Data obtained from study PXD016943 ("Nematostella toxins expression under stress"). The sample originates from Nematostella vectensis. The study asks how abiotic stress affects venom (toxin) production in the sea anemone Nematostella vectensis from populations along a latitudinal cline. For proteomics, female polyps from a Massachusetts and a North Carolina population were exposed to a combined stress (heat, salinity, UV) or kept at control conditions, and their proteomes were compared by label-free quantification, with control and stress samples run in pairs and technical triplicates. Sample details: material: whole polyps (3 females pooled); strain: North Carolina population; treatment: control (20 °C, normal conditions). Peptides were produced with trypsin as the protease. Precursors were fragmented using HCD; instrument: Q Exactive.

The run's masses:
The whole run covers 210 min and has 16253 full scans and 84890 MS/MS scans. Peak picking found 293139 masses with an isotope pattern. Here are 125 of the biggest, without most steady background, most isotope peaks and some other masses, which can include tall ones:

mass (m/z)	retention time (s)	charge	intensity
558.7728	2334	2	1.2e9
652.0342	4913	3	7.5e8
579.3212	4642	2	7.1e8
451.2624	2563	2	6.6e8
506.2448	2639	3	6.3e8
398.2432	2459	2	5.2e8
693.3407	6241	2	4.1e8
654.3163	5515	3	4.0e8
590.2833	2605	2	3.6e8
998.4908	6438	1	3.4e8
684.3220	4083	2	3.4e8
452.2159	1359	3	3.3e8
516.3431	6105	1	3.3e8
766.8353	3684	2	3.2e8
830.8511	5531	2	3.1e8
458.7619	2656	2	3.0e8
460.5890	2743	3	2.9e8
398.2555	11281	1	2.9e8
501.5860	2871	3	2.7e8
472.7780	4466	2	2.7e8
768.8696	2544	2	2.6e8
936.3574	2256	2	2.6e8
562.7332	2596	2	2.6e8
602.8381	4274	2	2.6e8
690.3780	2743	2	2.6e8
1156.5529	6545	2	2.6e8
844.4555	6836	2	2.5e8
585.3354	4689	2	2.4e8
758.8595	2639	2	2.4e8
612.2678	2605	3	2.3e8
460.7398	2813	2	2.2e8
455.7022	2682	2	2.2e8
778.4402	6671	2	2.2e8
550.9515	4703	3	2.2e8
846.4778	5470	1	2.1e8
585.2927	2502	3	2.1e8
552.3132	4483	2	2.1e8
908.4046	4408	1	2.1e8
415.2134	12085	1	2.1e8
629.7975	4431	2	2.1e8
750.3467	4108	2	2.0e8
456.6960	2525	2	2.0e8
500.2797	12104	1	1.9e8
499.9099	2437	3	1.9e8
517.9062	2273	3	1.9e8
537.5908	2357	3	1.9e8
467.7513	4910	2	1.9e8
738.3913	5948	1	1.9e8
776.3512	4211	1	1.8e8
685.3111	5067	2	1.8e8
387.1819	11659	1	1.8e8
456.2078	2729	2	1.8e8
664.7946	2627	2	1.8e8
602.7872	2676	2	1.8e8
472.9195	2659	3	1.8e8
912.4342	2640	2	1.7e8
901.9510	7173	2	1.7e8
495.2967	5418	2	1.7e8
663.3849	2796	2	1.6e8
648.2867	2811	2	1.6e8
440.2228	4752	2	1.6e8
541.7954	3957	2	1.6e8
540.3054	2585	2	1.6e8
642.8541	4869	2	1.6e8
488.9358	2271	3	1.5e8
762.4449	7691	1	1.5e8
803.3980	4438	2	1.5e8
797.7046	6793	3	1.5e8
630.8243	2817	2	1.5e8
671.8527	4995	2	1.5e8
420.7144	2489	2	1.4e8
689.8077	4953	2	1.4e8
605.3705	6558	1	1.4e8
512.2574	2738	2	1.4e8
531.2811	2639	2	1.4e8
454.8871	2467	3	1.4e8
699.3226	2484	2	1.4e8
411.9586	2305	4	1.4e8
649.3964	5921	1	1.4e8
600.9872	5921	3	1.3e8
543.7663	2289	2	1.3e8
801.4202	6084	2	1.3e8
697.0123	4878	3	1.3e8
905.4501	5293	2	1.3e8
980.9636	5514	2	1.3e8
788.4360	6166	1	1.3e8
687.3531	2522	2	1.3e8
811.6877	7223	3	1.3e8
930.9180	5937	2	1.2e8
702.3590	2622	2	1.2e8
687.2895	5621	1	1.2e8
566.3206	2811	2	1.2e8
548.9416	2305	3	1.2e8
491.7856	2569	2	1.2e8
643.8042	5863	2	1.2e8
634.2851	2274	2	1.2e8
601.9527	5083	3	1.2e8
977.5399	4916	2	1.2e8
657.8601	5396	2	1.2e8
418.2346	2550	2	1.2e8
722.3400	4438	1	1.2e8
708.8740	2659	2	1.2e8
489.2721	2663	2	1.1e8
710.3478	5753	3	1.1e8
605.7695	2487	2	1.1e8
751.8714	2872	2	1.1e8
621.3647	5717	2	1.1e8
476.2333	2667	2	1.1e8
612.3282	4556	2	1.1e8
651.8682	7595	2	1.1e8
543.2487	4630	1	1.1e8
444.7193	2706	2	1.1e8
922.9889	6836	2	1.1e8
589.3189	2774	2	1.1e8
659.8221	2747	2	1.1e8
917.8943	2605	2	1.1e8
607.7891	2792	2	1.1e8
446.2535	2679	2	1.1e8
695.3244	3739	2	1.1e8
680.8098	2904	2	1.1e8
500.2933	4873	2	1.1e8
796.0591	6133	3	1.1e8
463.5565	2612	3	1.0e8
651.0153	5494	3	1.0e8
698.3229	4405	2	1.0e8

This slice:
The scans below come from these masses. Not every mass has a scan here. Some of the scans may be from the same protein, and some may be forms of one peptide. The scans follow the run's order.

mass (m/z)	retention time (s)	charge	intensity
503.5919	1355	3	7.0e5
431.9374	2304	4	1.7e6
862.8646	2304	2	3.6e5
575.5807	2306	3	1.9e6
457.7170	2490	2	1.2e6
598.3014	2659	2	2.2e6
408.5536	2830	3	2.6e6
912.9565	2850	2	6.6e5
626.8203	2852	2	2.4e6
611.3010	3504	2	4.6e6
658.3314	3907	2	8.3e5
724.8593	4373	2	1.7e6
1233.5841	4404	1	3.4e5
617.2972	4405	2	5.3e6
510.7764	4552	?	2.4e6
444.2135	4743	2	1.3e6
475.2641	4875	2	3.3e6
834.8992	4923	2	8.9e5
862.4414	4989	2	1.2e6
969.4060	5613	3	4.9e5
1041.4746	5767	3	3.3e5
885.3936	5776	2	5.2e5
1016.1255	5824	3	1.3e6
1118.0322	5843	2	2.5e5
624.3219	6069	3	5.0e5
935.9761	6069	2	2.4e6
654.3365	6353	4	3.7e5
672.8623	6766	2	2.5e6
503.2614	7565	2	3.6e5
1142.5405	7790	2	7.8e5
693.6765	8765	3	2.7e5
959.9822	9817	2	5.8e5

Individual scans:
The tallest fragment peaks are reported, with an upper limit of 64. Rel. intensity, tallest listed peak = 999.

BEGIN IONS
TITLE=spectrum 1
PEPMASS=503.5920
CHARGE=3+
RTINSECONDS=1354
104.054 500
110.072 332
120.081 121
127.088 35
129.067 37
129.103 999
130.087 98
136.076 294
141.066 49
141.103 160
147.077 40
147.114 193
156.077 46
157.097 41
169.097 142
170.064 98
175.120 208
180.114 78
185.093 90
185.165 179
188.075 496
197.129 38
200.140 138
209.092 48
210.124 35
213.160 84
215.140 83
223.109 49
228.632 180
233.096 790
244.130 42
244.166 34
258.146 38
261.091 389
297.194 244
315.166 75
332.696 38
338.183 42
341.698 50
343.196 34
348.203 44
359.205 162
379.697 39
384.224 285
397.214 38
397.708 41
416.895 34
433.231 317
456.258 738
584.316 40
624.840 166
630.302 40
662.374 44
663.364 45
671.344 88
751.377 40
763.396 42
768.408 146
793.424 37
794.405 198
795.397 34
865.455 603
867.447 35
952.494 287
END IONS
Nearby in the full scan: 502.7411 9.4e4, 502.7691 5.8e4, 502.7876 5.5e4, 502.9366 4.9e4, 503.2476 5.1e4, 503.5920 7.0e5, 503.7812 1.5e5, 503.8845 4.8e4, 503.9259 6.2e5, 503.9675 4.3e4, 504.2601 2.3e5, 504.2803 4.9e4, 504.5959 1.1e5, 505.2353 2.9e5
Fragment assignments: y1 +R = 175.120, y3 +PS = 359.205, y4 +P = 456.258, y4²⁺ = 228.632, y5 +Q = 584.316, y6 +S = 671.344, y7 +P = 768.408, y8 +P = 865.455, y8²⁺ = 433.231, y9 +S = 952.494, y12²⁺ +PAK = 624.840, y12³⁺ = 416.895, b2 +ME = 261.091, y7-NH3 = 751.377, a2 = 233.096, PA-CO internal = 141.103, SP-CO internal = 157.097, PA internal = 169.097, SP internal = 185.093, AK internal = 200.140, PAK internal = 297.194, PAKS internal = 384.224, immonium M = 104.054
Candidate: MEPAKSPPSQPPSR [0.99]

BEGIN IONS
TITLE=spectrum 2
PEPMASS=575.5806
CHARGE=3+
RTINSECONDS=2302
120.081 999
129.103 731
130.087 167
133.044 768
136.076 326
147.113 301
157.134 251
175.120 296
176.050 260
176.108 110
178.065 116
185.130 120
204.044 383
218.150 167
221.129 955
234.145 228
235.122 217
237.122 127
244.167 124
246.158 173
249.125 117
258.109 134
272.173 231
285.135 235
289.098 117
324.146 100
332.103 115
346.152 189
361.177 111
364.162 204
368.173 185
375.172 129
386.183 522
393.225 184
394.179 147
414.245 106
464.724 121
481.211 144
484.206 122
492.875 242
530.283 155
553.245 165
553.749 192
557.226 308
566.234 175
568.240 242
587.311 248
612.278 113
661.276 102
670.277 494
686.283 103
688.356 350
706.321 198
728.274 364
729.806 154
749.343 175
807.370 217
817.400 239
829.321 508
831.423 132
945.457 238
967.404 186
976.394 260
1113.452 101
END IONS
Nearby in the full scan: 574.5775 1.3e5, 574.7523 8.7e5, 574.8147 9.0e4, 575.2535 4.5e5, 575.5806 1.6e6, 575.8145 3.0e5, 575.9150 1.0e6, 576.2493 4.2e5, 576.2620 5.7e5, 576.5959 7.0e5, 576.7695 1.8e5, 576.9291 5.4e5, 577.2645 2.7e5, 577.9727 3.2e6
Fragment assignments: y1 +K = 147.113, y2 +S = 234.145, y3 +C[Carbamidomethyl] = 394.179, y4 +S = 481.211, y5 +S = 568.240, y6 +C[Carbamidomethyl] = 728.274, y7 +T = 829.321, y8 +F = 976.394, y9 +H = 1113.452, y9²⁺ = 557.226, y11²⁺ +PE = 670.277, y12³⁺ +H = 492.875, b2 +TF = 249.125, b3 +H = 386.183, b5 +PE = 612.278, b6 +H = 749.343, b6²⁺ = 375.172, y1-H2O = 129.103, y1-NH3 = 130.087, y11-H2O²⁺ = 661.276, y12-H2O²⁺ = 729.806, b3-H2O = 368.173, a2 = 221.129, HP internal = 235.122, FH internal = 285.135, HPE-H2O internal = 346.152, HPE internal = 364.162, immonium F = 120.081, immonium C(cam) = 133.044
Candidate: TFHPEHFTC[Carbamidomethyl]SSC[Carbamidomethyl]SK [0.99]

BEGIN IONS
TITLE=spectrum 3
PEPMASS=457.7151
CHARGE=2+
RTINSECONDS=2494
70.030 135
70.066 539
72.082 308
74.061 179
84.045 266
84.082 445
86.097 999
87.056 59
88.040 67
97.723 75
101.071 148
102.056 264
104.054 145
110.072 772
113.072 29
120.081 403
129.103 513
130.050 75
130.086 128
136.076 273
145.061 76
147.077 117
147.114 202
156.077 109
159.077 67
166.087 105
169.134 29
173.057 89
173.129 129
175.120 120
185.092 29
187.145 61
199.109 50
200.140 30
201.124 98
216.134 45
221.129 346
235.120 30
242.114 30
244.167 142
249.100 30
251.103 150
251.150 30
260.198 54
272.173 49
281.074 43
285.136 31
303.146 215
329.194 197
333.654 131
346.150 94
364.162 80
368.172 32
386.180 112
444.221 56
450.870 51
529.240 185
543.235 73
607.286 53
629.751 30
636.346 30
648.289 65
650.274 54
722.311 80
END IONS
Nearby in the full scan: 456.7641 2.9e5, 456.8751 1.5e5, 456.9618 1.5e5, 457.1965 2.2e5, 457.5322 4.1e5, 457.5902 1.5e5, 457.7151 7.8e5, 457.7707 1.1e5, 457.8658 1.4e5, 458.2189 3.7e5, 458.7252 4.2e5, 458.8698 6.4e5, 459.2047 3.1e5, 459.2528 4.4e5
Fragment assignments: y1 +F = 166.087, y2 +H = 303.146, y4 +PE = 529.240, y5²⁺ +H = 333.654, b3 +TFH = 386.180, y2-H2O = 285.136, y5-H2O = 648.289, b3-H2O = 368.172, a1 = 74.061, a2 = 221.129, HPE-H2O internal = 346.150, HPE internal = 364.162, immonium P = 70.066, immonium E-H2O = 84.045, immonium E = 102.056, immonium H = 110.072, immonium F = 120.081
Candidate: TFHPEHF [0.25]

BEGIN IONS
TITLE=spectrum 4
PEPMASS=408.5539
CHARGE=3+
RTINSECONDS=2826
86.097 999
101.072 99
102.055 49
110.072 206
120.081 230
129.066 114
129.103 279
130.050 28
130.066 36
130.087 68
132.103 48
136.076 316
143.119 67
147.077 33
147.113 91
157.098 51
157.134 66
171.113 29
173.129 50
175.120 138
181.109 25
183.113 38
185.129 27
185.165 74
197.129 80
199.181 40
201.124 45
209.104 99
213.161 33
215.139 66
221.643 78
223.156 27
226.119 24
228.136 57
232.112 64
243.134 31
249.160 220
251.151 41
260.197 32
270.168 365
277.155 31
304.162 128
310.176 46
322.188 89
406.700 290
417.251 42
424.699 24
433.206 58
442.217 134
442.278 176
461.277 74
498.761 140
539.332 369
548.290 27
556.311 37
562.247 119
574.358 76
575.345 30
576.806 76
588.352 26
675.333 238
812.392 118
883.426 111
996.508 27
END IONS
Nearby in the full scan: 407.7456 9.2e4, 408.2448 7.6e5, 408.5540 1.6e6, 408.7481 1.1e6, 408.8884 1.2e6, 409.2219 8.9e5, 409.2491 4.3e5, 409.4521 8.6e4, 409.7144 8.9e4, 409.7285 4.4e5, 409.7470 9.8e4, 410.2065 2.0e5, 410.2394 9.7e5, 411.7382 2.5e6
Fragment assignments: y1 +R = 175.120, y6 = 812.392, y6²⁺ = 406.700, y7 +A = 883.426, y7²⁺ = 442.217, y8 +I = 996.508, y8²⁺ = 498.761, y9²⁺ +V = 548.290, y10²⁺ +G = 576.806, b2 +AG = 129.066, b3 +V = 228.136, y7-H2O²⁺ = 433.206, a2 = 101.072, immonium L/I = 86.097, immonium F = 120.081
Candidate: AGVIAC[Carbamidomethyl]FRSSR [0.25] / AGIVAC[Carbamidomethyl]FRSSR [0.20]
The peaks leave doubt about the order of one residue pair.

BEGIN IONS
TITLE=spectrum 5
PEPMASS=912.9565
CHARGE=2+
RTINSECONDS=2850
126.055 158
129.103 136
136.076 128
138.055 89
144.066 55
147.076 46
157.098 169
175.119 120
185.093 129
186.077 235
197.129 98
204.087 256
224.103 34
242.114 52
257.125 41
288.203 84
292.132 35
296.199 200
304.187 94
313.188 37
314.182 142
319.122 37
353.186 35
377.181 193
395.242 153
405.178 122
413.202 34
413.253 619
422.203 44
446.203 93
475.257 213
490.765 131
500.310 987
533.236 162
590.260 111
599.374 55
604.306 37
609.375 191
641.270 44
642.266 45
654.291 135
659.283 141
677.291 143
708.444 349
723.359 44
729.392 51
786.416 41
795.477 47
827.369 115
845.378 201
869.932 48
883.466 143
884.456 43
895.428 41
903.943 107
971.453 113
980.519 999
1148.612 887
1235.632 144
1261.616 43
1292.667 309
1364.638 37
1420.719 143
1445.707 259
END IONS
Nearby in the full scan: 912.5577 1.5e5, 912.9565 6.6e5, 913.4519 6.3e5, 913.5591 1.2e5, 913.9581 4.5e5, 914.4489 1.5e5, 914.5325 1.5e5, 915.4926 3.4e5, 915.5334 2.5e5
Fragment assignments: y1 +R = 175.119, y2 +I = 288.203, y6 = 729.392, y7 +G = 786.416, y8 +P = 883.466, y9 +P = 980.519, y9²⁺ = 490.765, y11 +PA = 1148.612, y12 +S = 1235.632, y13 +G = 1292.667, y14 +Q = 1420.719, b2 +SP = 185.093, b3 +G = 242.114, b4 +Y = 405.178, b5 +Q = 533.236, b6 +G = 590.260, b7 +S = 677.291, b9 +PA = 845.378, b3-H2O = 224.103, b7-H2O = 659.283, b9-H2O = 827.369, a2 = 157.098, a4 = 377.181, parent-H2O²⁺ = 903.943, YQ internal = 292.132, PGYQ internal = 446.203, immonium Y = 136.076
Candidate: SPGYQGSPAPPGPSQEIR [0.99]

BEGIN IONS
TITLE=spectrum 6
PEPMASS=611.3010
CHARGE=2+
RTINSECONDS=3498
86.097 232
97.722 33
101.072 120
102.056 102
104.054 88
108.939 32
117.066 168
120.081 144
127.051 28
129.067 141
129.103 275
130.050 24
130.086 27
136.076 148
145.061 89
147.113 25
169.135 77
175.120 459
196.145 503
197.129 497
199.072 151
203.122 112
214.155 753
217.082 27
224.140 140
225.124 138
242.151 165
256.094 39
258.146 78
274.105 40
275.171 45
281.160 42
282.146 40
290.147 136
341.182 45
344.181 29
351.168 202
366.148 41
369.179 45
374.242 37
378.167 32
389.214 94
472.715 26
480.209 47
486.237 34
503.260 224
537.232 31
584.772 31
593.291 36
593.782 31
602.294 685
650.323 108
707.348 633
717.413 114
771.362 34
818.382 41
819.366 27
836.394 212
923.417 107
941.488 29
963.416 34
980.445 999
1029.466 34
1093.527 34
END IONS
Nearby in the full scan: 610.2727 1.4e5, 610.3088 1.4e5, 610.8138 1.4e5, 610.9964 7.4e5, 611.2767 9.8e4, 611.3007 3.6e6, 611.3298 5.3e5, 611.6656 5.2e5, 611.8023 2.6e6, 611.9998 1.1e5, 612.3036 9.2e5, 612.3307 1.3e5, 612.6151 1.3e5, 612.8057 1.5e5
Fragment assignments: y1 +R = 175.120, y2 +D = 290.147, y3 +V = 389.214, y4 +N = 503.260, y5 +F = 650.323, y6 +G = 707.348, y7 +E = 836.394, y8 +S = 923.417, y9 +G = 980.445, y10 +I = 1093.527, b2 +QI = 242.151, y4-NH3 = 486.237, y7-H2O = 818.382, y7-NH3 = 819.366, y9-NH3 = 963.416, b2-H2O = 224.140, b2-NH3 = 225.124, b3-H2O = 281.160, b3-NH3 = 282.146, b4-NH3 = 369.179, b10-H2O = 1029.466, a1 = 101.072, a2 = 214.155, parent-H2O²⁺ = 602.294, GS-CO internal = 117.066, GS-H2O internal = 127.051, GS internal = 145.061, SE-H2O internal = 199.072, SE internal = 217.082, GSE-H2O internal = 256.094, IGS internal = 258.146, GSE internal = 274.105, immonium L/I = 86.097, immonium E = 102.056, immonium F = 120.081
Candidate: QIGSEGFNVDR [0.99]

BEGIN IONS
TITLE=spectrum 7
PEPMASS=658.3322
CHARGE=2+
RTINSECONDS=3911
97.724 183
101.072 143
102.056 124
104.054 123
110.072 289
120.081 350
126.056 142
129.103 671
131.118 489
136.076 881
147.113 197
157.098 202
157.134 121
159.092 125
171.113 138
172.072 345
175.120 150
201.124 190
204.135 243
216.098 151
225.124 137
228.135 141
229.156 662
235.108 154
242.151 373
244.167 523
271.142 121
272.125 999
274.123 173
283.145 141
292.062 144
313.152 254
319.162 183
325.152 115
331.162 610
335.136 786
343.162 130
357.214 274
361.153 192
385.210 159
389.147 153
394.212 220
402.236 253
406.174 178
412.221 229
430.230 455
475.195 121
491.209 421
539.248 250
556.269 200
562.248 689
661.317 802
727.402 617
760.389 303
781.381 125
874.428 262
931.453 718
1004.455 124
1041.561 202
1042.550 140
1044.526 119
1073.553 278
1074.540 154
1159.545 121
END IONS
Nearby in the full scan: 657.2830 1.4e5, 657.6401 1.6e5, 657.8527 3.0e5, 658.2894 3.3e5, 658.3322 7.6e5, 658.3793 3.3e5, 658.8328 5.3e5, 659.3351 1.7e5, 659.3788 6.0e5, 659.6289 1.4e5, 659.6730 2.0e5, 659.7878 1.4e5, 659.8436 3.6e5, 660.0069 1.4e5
Fragment assignments: y1 +R = 175.120, y5 = 661.317, y6 +V = 760.389, y10 = 1159.545, b2 +GV = 157.098, b6 = 556.269, b6-NH3 = 539.248, a2 = 129.103, immonium Q = 101.072, immonium E = 102.056
Candidate: GVSPSQVDELER [0.50]

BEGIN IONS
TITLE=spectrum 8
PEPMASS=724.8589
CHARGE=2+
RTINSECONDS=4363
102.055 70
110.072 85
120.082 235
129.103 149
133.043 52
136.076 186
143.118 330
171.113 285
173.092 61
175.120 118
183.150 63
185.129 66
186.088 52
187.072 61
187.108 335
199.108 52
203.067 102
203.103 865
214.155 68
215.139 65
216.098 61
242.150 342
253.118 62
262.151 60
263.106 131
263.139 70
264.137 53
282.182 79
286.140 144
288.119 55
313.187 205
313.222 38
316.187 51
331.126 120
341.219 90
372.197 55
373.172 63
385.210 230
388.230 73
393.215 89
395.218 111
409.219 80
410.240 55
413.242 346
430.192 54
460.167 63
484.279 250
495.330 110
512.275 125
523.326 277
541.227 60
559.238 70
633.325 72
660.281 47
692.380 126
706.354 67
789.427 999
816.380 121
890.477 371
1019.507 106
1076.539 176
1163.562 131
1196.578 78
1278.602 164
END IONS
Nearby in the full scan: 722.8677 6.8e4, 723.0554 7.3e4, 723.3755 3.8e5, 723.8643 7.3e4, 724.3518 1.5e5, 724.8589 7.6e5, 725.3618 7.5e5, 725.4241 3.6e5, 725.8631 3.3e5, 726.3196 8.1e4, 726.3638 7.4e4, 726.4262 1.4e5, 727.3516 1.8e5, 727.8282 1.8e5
Fragment assignments: y1 +R = 175.120, y2 +S = 262.151, y3 +F = 409.219, y6 +PSV = 692.380, y7 +P = 789.427, y7²⁺ = 395.218, y8 +T = 890.477, y9 +E = 1019.507, y10 +G = 1076.539, y11 +S = 1163.562, y12 +D = 1278.602, b2 +AV = 171.113, b3 +D = 286.140, b4 +S = 373.172, b5 +G = 430.192, b6 +E = 559.238, b7 +T = 660.281, b6-H2O = 541.227, a2 = 143.118, GET internal = 288.119, immonium E = 102.055, immonium F = 120.082
Candidate: AVDSGETPPSVFSR [0.99]

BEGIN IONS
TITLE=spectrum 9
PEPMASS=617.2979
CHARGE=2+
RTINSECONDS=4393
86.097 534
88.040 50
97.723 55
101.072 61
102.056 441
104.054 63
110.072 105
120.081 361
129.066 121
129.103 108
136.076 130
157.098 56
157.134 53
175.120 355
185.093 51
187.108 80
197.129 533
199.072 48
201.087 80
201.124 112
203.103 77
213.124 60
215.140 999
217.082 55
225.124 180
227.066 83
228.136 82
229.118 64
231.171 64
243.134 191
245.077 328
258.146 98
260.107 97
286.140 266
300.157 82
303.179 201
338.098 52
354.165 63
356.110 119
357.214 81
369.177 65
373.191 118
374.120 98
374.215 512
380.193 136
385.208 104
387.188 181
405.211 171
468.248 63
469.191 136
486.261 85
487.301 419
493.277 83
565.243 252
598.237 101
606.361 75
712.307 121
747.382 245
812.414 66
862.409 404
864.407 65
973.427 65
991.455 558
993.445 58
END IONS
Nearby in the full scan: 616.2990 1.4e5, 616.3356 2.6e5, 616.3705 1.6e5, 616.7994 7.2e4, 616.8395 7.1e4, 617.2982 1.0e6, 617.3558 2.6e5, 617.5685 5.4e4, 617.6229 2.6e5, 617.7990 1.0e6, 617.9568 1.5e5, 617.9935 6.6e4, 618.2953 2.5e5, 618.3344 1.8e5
Fragment assignments: y1 +R = 175.120, y2 +Q = 303.179, y3 +A = 374.215, y4 +L = 487.301, y6 +EM = 747.382, y7 +D = 862.409, y8 +E = 991.455, b2 +EI = 243.134, b2-H2O = 225.124, b3-H2O = 354.165, b4-H2O = 469.191, b5-H2O = 598.237, a1 = 102.056, a2 = 215.140, ED-CO internal = 217.082, ED-H2O internal = 227.066, ED internal = 245.077, EDE-H2O internal = 356.110, EDE internal = 374.120, immonium L/I = 86.097, immonium D = 88.040, immonium Q = 101.072, immonium M = 104.054
Candidate: EIEDEMLAQR [0.99]

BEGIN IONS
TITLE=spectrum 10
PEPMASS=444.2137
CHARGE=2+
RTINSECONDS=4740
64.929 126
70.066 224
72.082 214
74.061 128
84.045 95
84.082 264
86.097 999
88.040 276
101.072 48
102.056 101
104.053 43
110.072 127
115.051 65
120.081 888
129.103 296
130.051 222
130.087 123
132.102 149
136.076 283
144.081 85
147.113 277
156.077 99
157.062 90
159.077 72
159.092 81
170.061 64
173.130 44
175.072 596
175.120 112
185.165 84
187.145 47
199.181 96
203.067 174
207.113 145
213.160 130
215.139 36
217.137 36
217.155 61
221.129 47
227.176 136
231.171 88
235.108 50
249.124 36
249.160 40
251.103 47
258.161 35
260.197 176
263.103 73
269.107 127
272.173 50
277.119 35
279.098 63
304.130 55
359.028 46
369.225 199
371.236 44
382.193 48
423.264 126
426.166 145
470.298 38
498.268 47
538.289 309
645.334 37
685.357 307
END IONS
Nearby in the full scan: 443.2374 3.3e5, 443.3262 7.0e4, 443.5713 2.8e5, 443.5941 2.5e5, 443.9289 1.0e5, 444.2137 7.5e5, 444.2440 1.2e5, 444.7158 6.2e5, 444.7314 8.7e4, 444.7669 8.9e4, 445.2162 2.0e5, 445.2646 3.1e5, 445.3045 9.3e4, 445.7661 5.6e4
Fragment assignments: y1 +K = 147.113, y2 +L = 260.197, y3 +Y = 423.264, y4 +D = 538.289, y5 +F = 685.357, b2 +DS = 203.067, y1-H2O = 129.103, y1-NH3 = 130.087, a1 = 88.040, a2 = 175.072, SF-CO internal = 207.113, SF internal = 235.108, DY-CO internal = 251.103, FD internal = 263.103, DY internal = 279.098, FDY internal = 426.166, immonium K-NH3 = 84.082, immonium L/I = 86.097, immonium F = 120.081, immonium Y = 136.076
Candidate: DSFDYLK [0.98]

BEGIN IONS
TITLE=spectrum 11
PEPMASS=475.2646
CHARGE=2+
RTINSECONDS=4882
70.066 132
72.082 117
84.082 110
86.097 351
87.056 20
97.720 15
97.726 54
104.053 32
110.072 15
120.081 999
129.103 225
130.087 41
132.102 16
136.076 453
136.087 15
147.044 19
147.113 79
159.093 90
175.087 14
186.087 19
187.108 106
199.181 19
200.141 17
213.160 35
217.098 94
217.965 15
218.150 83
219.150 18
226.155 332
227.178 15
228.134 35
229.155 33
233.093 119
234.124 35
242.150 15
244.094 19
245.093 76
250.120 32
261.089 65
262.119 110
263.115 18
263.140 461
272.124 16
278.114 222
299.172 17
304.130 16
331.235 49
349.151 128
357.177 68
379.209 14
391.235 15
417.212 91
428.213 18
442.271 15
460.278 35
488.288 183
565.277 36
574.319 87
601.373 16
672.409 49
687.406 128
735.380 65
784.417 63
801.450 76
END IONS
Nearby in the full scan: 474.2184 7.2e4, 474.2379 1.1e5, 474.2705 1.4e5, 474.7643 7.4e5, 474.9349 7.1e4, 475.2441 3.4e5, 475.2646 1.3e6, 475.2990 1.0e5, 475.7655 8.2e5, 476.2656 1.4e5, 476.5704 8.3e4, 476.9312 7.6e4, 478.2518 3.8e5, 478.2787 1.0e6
Fragment assignments: y1 +K = 147.113, y2 +A = 218.150, y3 +L = 331.235, y4 +E = 460.278, y5 +N = 574.319, y6 +L = 687.406, y7 +N = 801.450, b2 +FN = 262.119, y1-H2O = 129.103, y1-NH3 = 130.087, y2-H2O = 200.141, y4-H2O = 442.271, y7-NH3 = 784.417, b2-NH3 = 245.093, a2 = 234.124, LNE internal = 357.177, NELA internal = 428.213, immonium K-NH3 = 84.082, immonium L/I = 86.097, immonium N = 87.056, immonium F = 120.081
Candidate: FNLNELAK at M+1 [0.90]

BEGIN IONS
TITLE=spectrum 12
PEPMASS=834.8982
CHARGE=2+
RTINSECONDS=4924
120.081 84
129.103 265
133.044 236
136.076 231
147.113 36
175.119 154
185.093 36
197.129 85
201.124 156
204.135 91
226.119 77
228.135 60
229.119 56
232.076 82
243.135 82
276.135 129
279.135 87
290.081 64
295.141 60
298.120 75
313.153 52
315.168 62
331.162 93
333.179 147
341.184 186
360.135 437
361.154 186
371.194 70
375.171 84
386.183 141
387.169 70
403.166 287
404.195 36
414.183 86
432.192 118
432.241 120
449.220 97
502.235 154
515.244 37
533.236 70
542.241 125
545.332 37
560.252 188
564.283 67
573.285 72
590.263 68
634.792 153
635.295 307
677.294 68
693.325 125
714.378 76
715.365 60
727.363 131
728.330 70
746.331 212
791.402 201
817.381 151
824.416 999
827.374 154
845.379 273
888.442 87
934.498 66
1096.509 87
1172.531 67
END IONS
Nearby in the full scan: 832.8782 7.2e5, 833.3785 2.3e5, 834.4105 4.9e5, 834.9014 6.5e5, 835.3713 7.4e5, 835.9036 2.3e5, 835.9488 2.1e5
Compared with scan 5, the neutral mass is about 156.12 Da lighter. Shared peaks include scan 5's b2, b5, b6, b7 and b9. Shifted by that mass: scan 5's y6 to 573.285 (y5 here), y8 to 727.363 (y7 here), y9 to 824.416 (y8 here).
Fragment assignments: y5 = 573.285, y7 +PG = 727.363, y8 +P = 824.416, b2 +SP = 185.093, b5 +GYQ = 533.236, b6 +G = 590.263, b7 +S = 677.294, b9 +PA = 845.379, b12 +PPG = 1096.509, y2-H2O = 243.135, y3-H2O = 371.194, b4-H2O = 387.169, b9-H2O = 827.374, a9 = 817.381, PSQ-H2O internal = 295.141, PSQ internal = 313.153, PPGPSQ internal = 564.283, immonium Y = 136.076
Candidate: SPGYQGSPAPPGPSQEI [0.90]

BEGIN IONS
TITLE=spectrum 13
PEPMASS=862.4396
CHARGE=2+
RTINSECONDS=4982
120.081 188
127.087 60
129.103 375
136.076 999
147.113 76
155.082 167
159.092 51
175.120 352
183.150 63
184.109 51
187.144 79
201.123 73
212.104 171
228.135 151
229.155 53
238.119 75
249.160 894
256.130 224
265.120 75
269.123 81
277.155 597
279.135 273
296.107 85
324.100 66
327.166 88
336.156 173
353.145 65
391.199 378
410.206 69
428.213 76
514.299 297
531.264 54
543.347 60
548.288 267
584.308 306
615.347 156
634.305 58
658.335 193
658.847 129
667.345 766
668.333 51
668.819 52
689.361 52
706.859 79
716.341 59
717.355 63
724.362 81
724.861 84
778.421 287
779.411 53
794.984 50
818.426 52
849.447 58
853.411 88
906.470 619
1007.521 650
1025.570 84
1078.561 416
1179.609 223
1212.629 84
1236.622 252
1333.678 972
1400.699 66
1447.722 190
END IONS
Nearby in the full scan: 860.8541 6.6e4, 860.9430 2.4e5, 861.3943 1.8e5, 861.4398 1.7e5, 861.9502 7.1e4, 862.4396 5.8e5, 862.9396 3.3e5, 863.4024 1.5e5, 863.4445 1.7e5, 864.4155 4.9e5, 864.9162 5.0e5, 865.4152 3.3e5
Fragment assignments: y1 +R = 175.120, y4 +PLE = 514.299, y5 +T = 615.347, y6 +Y = 778.421, y7 +A = 849.447, y8 +G = 906.470, y9 +T = 1007.521, y10 +A = 1078.561, y11 +T = 1179.609, y12 +G = 1236.622, y13 +P = 1333.678, y13²⁺ = 667.345, y14 +N = 1447.722, y14²⁺ = 724.362, b2 +YI = 277.155, b3 +N = 391.199, b7 = 717.355, y10-NH3²⁺ = 531.264, y13-H2O²⁺ = 658.335, a2 = 249.160, a7 = 689.361, PG-CO internal = 127.087, PG internal = 155.082, NP-CO internal = 184.109, NP internal = 212.104, IN internal = 228.135, PGT-H2O internal = 238.119, PGT internal = 256.130, YT internal = 265.120, NPG internal = 269.123, PGTA internal = 327.166, AYT internal = 336.156, PGTAT internal = 428.213, immonium Y = 136.076, y14²⁺ isotope = 724.861
Candidate: YINPGTATGAYTPLER [0.99]

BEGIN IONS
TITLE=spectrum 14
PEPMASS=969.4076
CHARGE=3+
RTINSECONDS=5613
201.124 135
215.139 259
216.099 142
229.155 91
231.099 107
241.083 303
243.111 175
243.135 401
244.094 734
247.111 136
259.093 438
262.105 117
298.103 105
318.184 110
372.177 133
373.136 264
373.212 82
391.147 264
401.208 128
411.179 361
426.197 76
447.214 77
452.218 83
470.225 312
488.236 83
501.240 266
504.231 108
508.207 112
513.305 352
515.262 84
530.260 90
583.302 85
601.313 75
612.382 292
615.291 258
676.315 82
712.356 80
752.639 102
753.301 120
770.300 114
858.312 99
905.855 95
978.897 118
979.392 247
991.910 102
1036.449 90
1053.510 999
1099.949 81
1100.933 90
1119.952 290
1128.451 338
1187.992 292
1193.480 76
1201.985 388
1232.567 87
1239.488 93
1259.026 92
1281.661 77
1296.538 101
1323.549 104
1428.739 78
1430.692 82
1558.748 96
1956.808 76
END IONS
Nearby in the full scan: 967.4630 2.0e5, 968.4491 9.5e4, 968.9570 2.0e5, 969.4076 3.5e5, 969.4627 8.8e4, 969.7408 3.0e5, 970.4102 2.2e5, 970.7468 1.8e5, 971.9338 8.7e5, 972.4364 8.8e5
Fragment assignments: y3 +EGG = 262.105, y4 +E = 391.147, y5 +I = 504.231, b3 +SWH = 411.179, b10 = 1239.488, b11 +G = 1296.538, b15²⁺ = 858.312, b17 +LQ = 1956.808, b17²⁺ = 978.897, b19²⁺ +NQ = 1099.949, b20²⁺ +G = 1128.451, b21²⁺ +F = 1201.985, y3-H2O = 244.094, y4-H2O = 373.136, b16-H2O²⁺ = 905.855, b20-NH3²⁺ = 1119.952, b21-NH3²⁺ = 1193.480, GFI internal = 318.184, IEE internal = 372.177, b17²⁺ isotope = 979.392
Candidate: SWHPDHFTC[Carbamidomethyl]AGC[Carbamidomethyl]GDSLQNQGFIEEGG [0.90]

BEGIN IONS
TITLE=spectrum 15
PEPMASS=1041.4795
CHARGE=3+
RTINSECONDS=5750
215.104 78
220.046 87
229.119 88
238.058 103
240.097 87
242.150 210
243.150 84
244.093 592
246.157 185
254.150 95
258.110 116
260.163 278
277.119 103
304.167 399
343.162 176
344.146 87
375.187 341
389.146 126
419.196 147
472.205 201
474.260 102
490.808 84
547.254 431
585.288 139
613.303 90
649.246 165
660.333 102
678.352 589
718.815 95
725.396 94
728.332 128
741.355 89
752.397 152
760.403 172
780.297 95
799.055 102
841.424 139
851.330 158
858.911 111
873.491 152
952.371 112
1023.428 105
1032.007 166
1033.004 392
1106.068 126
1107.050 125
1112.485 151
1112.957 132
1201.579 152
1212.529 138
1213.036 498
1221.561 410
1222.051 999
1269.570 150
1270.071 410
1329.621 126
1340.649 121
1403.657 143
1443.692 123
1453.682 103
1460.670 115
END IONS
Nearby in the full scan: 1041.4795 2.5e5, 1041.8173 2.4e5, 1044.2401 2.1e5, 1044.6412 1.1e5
Fragment assignments: y19²⁺ = 1112.957, y22²⁺ +LSI = 1269.570, b2 +VE = 229.119, b3 +D = 344.146, b4 +Q = 472.205, b5 +I = 585.288, b11 = 1201.579, y12-NH3 = 1443.692, y22²⁺ isotope = 1270.071
Candidate: VEDQILSIN[Deamidated]GMGC[Carbamidomethyl]EDMTHMEAQESIKR [0.55] / VEDQILSINGMGC[Carbamidomethyl]EDMTHMEAQ[Deamidated]ESIKR [0.05]
Too few site-determining ions to place the modification firmly.

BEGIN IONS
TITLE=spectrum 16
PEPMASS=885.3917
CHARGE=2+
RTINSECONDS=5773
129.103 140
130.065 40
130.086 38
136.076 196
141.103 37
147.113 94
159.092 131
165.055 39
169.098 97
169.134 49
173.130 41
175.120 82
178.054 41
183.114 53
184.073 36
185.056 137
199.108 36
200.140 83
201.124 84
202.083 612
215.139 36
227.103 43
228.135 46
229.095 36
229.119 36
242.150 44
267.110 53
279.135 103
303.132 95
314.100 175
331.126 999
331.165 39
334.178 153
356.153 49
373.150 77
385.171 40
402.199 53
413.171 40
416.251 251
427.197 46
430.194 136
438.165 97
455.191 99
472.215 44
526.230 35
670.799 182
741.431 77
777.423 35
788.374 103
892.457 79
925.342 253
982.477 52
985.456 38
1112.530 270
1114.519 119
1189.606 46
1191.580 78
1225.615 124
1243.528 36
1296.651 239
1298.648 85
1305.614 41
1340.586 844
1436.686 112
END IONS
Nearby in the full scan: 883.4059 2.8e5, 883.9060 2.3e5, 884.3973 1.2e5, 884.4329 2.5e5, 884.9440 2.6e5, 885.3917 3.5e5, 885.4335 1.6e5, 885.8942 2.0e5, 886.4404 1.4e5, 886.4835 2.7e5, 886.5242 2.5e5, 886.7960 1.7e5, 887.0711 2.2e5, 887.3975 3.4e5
Fragment assignments: y1 +K = 147.113, y4 +PAT = 416.251, y8 = 985.456, y10 +EE = 1243.528, y11 +P = 1340.586, y11²⁺ = 670.799, b2 +SN = 202.083, b3 +E = 331.126, b4 +V = 430.194, y1-H2O = 129.103, y1-NH3 = 130.086, b2-H2O = 184.073, b2-NH3 = 185.056, b3-NH3 = 314.100, b4-NH3 = 413.171, a3 = 303.132, a4 = 402.199, PA-CO internal = 141.103, PA internal = 169.098, PE-CO internal = 199.108, EV-CO internal = 201.124, PE internal = 227.103, EV internal = 229.119, DPAT internal = 385.171
Candidate: SNEVPEEFC[Carbamidomethyl]FDPATK [0.99]

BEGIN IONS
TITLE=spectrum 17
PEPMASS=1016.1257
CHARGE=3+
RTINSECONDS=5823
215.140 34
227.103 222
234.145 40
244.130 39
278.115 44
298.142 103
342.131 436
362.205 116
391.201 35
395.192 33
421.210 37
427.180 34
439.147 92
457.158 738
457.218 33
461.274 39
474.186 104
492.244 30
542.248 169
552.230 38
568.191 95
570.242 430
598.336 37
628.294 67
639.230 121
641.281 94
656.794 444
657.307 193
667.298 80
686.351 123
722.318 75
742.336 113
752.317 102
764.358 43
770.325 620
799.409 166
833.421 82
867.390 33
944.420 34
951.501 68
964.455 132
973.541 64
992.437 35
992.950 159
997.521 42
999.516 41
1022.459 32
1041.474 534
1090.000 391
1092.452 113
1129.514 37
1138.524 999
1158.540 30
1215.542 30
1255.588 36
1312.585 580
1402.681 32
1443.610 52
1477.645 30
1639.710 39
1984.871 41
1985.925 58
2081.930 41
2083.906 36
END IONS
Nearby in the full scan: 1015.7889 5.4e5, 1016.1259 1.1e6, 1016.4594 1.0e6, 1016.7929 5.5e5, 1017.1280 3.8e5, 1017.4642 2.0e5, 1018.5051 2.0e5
Fragment assignments: y2 +SK = 234.145, y3 +Q = 362.205, y4 +V = 461.274, y5 +H = 598.336, y8 +GGS = 799.409, y12 = 1215.542, y13 +P = 1312.585, y13²⁺ = 656.794, y14 +M = 1443.610, y14²⁺ = 722.318, y18²⁺ = 944.420, y19 +P = 1984.871, y19²⁺ = 992.950, y20 +P = 2081.930, y20²⁺ = 1041.474, y21²⁺ +P = 1090.000, y22²⁺ +P = 1138.524, b3 +AEP = 298.142, b4 +E = 427.180, b7 +DDL = 770.325, b8 +P = 867.390, b11 +PPP = 1158.540, b12 +P = 1255.588, y8-H2O²⁺ = 391.201, y22-H2O²⁺ = 1129.514, b6-H2O = 639.230, b7-H2O = 752.317, EP internal = 227.103, PED internal = 342.131, PPEA internal = 395.192, PPPE internal = 421.210, PEDD internal = 457.158, PEDDL internal = 570.242, PEDDLP internal = 667.298
Candidate: AEPEDDLPPPPPEAFMPGDEDGGSHVQSK at M+1 [0.99]

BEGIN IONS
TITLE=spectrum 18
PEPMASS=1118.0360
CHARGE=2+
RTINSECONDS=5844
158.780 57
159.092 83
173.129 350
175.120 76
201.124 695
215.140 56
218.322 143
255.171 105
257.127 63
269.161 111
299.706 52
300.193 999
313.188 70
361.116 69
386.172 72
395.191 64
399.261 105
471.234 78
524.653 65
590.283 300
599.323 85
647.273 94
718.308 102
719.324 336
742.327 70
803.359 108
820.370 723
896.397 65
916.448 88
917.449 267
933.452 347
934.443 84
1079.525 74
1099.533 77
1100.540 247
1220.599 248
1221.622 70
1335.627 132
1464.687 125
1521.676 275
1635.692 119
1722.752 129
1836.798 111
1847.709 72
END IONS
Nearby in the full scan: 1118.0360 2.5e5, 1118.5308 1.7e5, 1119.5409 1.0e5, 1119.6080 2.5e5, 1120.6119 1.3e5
Fragment assignments: y5 = 590.283, y6 +E = 719.324, y7 +T = 820.370, y8 +I = 933.452, y11 +DTW = 1335.627, y13 +GE = 1521.676, y15 +SN = 1722.752, y16 +N = 1836.798, b2 +SL = 201.124, b3 +V = 300.193, b4 +V = 399.261, a2 = 173.129, IT internal = 215.140, VVN internal = 313.188, immonium W = 159.092
Candidate: SLVVNSNGEDTWITENDDVK [0.99]

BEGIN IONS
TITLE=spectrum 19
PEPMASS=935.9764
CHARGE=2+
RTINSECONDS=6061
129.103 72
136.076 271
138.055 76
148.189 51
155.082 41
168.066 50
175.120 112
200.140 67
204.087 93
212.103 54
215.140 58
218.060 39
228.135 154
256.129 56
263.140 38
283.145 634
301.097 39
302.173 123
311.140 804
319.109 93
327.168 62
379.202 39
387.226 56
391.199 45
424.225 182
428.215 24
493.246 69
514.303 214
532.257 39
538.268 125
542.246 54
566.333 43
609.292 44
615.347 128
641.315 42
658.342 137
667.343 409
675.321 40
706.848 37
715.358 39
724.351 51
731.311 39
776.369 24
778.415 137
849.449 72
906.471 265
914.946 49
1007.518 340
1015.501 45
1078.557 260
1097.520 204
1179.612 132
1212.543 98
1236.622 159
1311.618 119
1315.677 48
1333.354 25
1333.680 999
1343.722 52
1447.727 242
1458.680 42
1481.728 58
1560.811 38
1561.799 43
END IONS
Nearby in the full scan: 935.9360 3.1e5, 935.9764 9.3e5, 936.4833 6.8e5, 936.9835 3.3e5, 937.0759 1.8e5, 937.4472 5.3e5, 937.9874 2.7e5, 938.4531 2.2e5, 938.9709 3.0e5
Relative to scan 13, this peptide measures about 147.07 Da heavier. The peaks in common include that scan's y8, y9, y10, y11, y12, y13, y13²⁺ and y14. Moved by the same mass: scan 13's b2 to 424.225 (b3 here), b3 to 538.268 (b4 here).
Fragment assignments: y1 +R = 175.120, y4 +PLE = 514.303, y5 +T = 615.347, y6 +Y = 778.415, y7 +A = 849.449, y8 +G = 906.471, y9 +T = 1007.518, y10 +A = 1078.557, y11 +T = 1179.612, y12 +G = 1236.622, y13 +P = 1333.680, y13²⁺ = 667.343, y14 +N = 1447.727, y15 +I = 1560.811, b2 +FY = 311.140, b3 +I = 424.225, b4 +N = 538.268, y13-H2O = 1315.677, y13-H2O²⁺ = 658.342, y14-H2O²⁺ = 715.358, b6-NH3 = 675.321, b7-NH3 = 776.369, a2 = 283.145, PG internal = 155.082, IN-CO internal = 200.140, NP internal = 212.103, IN internal = 228.135, PGT internal = 256.129, PGTA internal = 327.168, YIN internal = 391.199, PGTAT internal = 428.215, immonium Y = 136.076
Candidate: FYINPGTATGAYTPLER [0.99]

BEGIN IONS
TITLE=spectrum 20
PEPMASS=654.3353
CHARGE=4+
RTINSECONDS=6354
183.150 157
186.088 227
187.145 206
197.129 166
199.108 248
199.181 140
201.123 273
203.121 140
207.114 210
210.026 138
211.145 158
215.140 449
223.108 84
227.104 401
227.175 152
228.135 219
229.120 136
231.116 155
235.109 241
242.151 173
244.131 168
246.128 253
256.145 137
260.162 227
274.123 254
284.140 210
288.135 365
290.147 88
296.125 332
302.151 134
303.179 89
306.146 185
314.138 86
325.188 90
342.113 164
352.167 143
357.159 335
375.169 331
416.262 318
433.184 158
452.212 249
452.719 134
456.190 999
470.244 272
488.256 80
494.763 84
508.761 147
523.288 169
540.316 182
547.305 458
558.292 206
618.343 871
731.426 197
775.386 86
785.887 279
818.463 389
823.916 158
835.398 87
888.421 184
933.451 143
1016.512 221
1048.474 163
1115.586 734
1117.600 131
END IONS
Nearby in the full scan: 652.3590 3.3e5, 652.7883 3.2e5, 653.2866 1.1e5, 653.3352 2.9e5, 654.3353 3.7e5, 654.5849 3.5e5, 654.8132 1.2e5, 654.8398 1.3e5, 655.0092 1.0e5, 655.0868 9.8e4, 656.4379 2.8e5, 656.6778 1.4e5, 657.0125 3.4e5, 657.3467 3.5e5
Fragment assignments: y2 +QR = 303.179, y3 +L = 416.262, y4 +M = 547.305, y5 +A = 618.343, y6 +L = 731.426, y7 +S = 818.463, b8²⁺ = 452.212, b9 +I = 1016.512, b9²⁺ = 508.761, b10 +V = 1115.586, b10²⁺ = 558.292, b14²⁺ = 785.887, b17-H2O²⁺ = 933.451, PES-H2O internal = 296.125, PES internal = 314.138, PWGD internal = 456.190
Candidate: IGLC[Carbamidomethyl]HGHQIVPWGDPESLAMLQR [0.90]

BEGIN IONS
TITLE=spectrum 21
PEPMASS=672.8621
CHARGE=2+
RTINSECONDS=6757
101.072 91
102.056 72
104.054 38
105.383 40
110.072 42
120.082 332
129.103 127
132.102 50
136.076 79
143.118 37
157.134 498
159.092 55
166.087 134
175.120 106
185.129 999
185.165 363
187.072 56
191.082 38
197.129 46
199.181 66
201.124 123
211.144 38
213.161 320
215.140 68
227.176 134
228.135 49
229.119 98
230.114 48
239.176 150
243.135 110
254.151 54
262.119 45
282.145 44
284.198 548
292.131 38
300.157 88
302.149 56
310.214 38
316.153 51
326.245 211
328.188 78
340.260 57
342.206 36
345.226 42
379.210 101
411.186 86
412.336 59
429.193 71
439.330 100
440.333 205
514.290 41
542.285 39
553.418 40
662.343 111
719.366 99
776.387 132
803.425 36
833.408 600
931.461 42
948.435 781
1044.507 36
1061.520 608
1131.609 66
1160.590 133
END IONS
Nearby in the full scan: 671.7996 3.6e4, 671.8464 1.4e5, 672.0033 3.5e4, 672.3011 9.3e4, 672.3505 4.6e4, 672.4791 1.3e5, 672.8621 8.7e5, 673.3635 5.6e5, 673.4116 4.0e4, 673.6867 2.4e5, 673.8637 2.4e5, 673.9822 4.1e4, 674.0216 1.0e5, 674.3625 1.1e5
Fragment assignments: y1 +R = 175.120, y3 +GF = 379.210, y5 +PW = 662.343, y6 +G = 719.366, y7 +G = 776.387, y8 +G = 833.408, y9 +D = 948.435, y10 +L = 1061.520, y11 +V = 1160.590, b2 +AL = 185.129, b3 +V = 284.198, a2 = 157.134, LV-CO internal = 185.165, LD-CO internal = 201.124, LV internal = 213.161, LD internal = 229.119, LVL internal = 326.245, VLD internal = 328.188, immonium F = 120.082, immonium W = 159.092
Candidate: ALVLDGGGPWGFR [0.99]

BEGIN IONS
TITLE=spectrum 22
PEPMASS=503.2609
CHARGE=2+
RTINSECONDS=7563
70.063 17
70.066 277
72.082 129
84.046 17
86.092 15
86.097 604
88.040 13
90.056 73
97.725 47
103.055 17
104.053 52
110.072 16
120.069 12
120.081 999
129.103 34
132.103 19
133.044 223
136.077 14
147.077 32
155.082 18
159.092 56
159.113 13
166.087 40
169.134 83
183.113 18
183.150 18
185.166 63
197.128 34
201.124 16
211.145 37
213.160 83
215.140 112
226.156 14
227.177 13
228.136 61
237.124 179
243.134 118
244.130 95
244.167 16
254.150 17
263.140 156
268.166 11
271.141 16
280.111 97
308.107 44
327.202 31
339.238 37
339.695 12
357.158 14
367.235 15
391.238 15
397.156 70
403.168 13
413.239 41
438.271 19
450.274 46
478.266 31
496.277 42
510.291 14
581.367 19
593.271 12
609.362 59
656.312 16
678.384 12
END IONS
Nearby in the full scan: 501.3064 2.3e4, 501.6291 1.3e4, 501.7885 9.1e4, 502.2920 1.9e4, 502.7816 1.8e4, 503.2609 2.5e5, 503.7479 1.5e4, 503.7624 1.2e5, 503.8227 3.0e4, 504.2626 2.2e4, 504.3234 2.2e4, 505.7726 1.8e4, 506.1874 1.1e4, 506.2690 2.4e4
Fragment assignments: y1 +A = 90.056, y2 +F = 237.124, y3 +C[Carbamidomethyl] = 397.156, y5 +PV = 593.271, b2 +IE = 243.134, b4 +LG = 413.239, b5 +P = 510.291, b6 +V = 609.362, a2 = 215.140, a6 = 581.367, GP internal = 155.082, PV-CO internal = 169.134, PV internal = 197.128, GPV internal = 254.150, LGP internal = 268.166, C[Carbamidomethyl]F-CO internal = 280.111, C[Carbamidomethyl]F internal = 308.107, PVC[Carbamidomethyl] internal = 357.158, LGPV internal = 367.235, immonium P = 70.066, immonium V = 72.082, immonium E-H2O = 84.046, immonium L/I = 86.097, immonium F = 120.081, immonium C(cam) = 133.044
Candidate: IELGPVC[Carbamidomethyl]FA [0.99]

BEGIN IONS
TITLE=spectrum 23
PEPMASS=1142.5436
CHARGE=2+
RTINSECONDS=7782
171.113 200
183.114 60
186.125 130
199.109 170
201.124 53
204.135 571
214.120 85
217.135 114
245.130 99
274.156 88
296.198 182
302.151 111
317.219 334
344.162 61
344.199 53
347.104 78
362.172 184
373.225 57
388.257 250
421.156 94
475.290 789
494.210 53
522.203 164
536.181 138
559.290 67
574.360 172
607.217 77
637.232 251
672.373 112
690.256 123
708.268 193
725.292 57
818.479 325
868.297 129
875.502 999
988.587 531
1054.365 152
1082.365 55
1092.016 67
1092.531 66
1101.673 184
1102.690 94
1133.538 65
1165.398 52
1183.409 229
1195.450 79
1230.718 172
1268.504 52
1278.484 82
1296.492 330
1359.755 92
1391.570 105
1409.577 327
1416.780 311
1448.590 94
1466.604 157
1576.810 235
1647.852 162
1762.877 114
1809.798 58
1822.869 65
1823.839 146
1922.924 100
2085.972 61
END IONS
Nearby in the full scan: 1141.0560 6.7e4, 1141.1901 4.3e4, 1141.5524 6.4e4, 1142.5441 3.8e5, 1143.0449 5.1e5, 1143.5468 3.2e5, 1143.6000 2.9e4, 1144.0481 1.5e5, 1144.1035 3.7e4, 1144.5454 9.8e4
Fragment assignments: y2 +GK = 204.135, y3 +I = 317.219, y4 +A = 388.257, y5 +S = 475.290, y6 +V = 574.360, y8 +PF = 818.479, y9 +G = 875.502, y10 +L = 988.587, y11 +I = 1101.673, y12 +E = 1230.718, y13 +E = 1359.755, y14 +G = 1416.780, y15 +C[Carbamidomethyl] = 1576.810, y16 +A = 1647.852, y17 +D = 1762.877, y18 +C[Carbamidomethyl] = 1922.924, y19 +Y = 2085.972, y20²⁺ +P = 1092.016, b2 +TP = 199.109, b3 +Y = 362.172, b4 +C[Carbamidomethyl] = 522.203, b5 +D = 637.232, b6 +A = 708.268, b7 +C[Carbamidomethyl] = 868.297, b9 +GE = 1054.365, b10 +E = 1183.409, b11 +I = 1296.492, b12 +L = 1409.577, b13 +G = 1466.604, b16 +PFV = 1809.798, y2-H2O = 186.125, b3-H2O = 344.162, b6-H2O = 690.256, b10-H2O = 1165.398, b11-H2O = 1278.484, b12-H2O = 1391.570, b13-H2O = 1448.590, a2 = 171.113, a4 = 494.210, a11 = 1268.504, parent-H2O²⁺ = 1133.538, PF-CO internal = 217.135, PF internal = 245.130, GPF internal = 302.151, PFV internal = 344.199, C[Carbamidomethyl]DA internal = 347.104, PYC[Carbamidomethyl] internal = 421.156, PYC[Carbamidomethyl]D internal = 536.181, PYC[Carbamidomethyl]DA internal = 607.217
Candidate: TPYC[Carbamidomethyl]DAC[Carbamidomethyl]GEEILGPFVSAIGK [0.99]

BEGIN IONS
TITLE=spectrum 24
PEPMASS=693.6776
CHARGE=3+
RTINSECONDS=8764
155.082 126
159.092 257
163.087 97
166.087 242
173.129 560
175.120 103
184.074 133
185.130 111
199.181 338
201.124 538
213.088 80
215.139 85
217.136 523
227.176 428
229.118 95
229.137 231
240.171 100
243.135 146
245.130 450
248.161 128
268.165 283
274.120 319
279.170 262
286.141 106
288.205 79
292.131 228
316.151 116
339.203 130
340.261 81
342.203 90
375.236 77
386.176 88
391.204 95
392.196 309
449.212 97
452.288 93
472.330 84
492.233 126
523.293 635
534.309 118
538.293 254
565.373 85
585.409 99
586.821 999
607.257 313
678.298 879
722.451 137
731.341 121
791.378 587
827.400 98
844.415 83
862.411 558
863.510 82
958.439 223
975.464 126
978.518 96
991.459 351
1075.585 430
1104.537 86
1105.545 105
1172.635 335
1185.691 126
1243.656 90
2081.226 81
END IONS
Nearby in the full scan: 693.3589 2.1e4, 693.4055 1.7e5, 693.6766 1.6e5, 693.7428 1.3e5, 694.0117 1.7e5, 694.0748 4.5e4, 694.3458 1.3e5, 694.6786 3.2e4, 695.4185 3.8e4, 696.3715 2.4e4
Fragment assignments: y2 +TK = 248.161, y4 +DE = 492.233, y5 +D = 607.257, y6 +A = 678.298, y7 +I = 791.378, y8 +A = 862.411, y9 +E = 991.459, y10 +L = 1104.537, b6 = 731.341, b7 +L = 844.415, b8 +M = 975.464, b7-NH3 = 827.400, b8-NH3 = 958.439, LDL internal = 342.203, y10 isotope = 1105.545
Candidate: QKDMLDLMLEAIADDETK [0.99]

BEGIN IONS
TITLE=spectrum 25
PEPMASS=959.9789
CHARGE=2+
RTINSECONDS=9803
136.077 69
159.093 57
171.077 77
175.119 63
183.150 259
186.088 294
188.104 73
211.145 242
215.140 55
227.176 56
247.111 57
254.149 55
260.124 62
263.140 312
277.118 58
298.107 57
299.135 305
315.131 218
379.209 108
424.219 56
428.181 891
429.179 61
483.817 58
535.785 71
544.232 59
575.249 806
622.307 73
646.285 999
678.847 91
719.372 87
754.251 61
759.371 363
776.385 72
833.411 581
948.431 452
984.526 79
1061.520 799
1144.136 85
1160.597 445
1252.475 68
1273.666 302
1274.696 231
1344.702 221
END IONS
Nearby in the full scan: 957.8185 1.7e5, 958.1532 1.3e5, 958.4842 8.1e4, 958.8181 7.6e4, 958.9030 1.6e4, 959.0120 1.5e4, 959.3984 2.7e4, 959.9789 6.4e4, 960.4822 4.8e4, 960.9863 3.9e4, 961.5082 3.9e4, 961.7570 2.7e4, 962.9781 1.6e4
Relative to scan 21, this peptide measures about 574.23 Da heavier. Shared peaks include scan 21's y1, y3, y6, y7, y8, y9, y10 and y11. Moved by the same mass: scan 21's b2 to 759.371 (b7 here).
Fragment assignments: y1 +R = 175.119, y3 +GF = 379.209, y6 +GPW = 719.372, y7 +G = 776.385, y8 +G = 833.411, y9 +D = 948.431, y10 +L = 1061.520, y11 +V = 1160.597, y12 +L = 1273.666, y13 +A = 1344.702, b2 +[Acetyl]-AG = 171.077, b3 +Q = 299.135, b4 +E = 428.181, b5 +F = 575.249, b6 +A = 646.285, b7 +L = 759.371, GQ internal = 186.088, EF internal = 277.118, GQE internal = 315.131, immonium W = 159.093
Candidate: [Acetyl]-AGQEFALVLDGGGPWGFR [0.99]

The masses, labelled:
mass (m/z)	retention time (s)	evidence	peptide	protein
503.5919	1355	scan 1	MEPAKSPPSQPPSR	ldb3
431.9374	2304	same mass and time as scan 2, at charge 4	TFHPEHFTC[Carbamidomethyl]SSC[Carbamidomethyl]SK	ldb3
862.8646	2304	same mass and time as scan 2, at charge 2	TFHPEHFTC[Carbamidomethyl]SSC[Carbamidomethyl]SK	ldb3
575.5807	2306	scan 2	TFHPEHFTC[Carbamidomethyl]SSC[Carbamidomethyl]SK	ldb3
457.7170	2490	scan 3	TFHPEHF (only a guess)	ldb3, if the peptide is right
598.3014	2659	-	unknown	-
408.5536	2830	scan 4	AGVIAC[Carbamidomethyl]FRSSR (only a guess)	-
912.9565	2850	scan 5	SPGYQGSPAPPGPSQEIR	ldb3
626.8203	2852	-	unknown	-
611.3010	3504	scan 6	QIGSEGFNVDR	ldb3
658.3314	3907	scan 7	GVSPSQVDELER (only a guess)	Potassium channel domain-containing protein (A7SCL6), if the peptide is right
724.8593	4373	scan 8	AVDSGETPPSVFSR	ldb3
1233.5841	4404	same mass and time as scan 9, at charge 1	EIEDEMLAQR	ldb3
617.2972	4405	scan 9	EIEDEMLAQR	ldb3
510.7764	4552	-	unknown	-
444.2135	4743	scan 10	DSFDYLK	Vacuolar protein sorting-associated protein 29 (A7RV73)
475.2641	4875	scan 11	FNLNELAK at M+1	-
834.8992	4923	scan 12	SPGYQGSPAPPGPSQEI	ldb3
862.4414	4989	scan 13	YINPGTATGAYTPLER	Vacuolar protein sorting-associated protein 29 (A7RV73)
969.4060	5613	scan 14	SWHPDHFTC[Carbamidomethyl]AGC[Carbamidomethyl]GDSLQNQGFIEEGG	ldb3
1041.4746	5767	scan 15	VEDQILSIN[Deamidated]GMGC[Carbamidomethyl]EDMTHMEAQESIKR (uncertain)	ldb3, if the peptide is right
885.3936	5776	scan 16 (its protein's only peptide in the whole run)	SNEVPEEFC[Carbamidomethyl]FDPATK	Protein transport protein SEC24 (A7T276) (rests on one peptide)
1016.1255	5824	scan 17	AEPEDDLPPPPPEAFMPGDEDGGSHVQSK at M+1	ldb3
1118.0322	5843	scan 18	SLVVNSNGEDTWITENDDVK	Fibrillar collagen NC1 domain-containing protein (A7RG67)
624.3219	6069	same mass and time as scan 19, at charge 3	FYINPGTATGAYTPLER	Vacuolar protein sorting-associated protein 29 (A7RV73)
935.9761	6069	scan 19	FYINPGTATGAYTPLER	Vacuolar protein sorting-associated protein 29 (A7RV73)
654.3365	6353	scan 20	IGLC[Carbamidomethyl]HGHQIVPWGDPESLAMLQR	Vacuolar protein sorting-associated protein 29 (A7RV73)
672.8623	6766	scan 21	ALVLDGGGPWGFR	ldb3
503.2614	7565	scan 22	IELGPVC[Carbamidomethyl]FA	Fibrillar collagen NC1 domain-containing protein (A7RG67)
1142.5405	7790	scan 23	TPYC[Carbamidomethyl]DAC[Carbamidomethyl]GEEILGPFVSAIGK	ldb3
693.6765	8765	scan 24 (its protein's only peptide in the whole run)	QKDMLDLMLEAIADDETK	Uncharacterized protein (A7SDE3) (rests on one peptide)
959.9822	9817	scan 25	[Acetyl]-AGQEFALVLDGGGPWGFR	ldb3

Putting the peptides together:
- Scans 1, 2, 5, 6, 8, 9, 12, 14, 17, 21, 23 and 25: 12 peptides of LIM domain-binding protein 3 (ldb3, I2G9D3). These scans cover residues 2-19, 205-214, 258-286, 294-307, 362-375, 381-398, 413-459 and 493-517 of its 589 residues. Scans 3 and 15 may belong here too.
- Scans 10, 13, 19 and 20: 4 peptides of Vacuolar protein sorting-associated protein 29 (NEMVEDRAFT_v1g182326, A7RV73). These scans cover residues 44-50, 82-104 and 128-144 of its 182 residues.
- Scans 18 and 22: 2 peptides of Fibrillar collagen NC1 domain-containing protein (NEMVEDRAFT_v1g80945, A7RG67). These scans cover residues 505-524 and 623-631 of its 631 residues.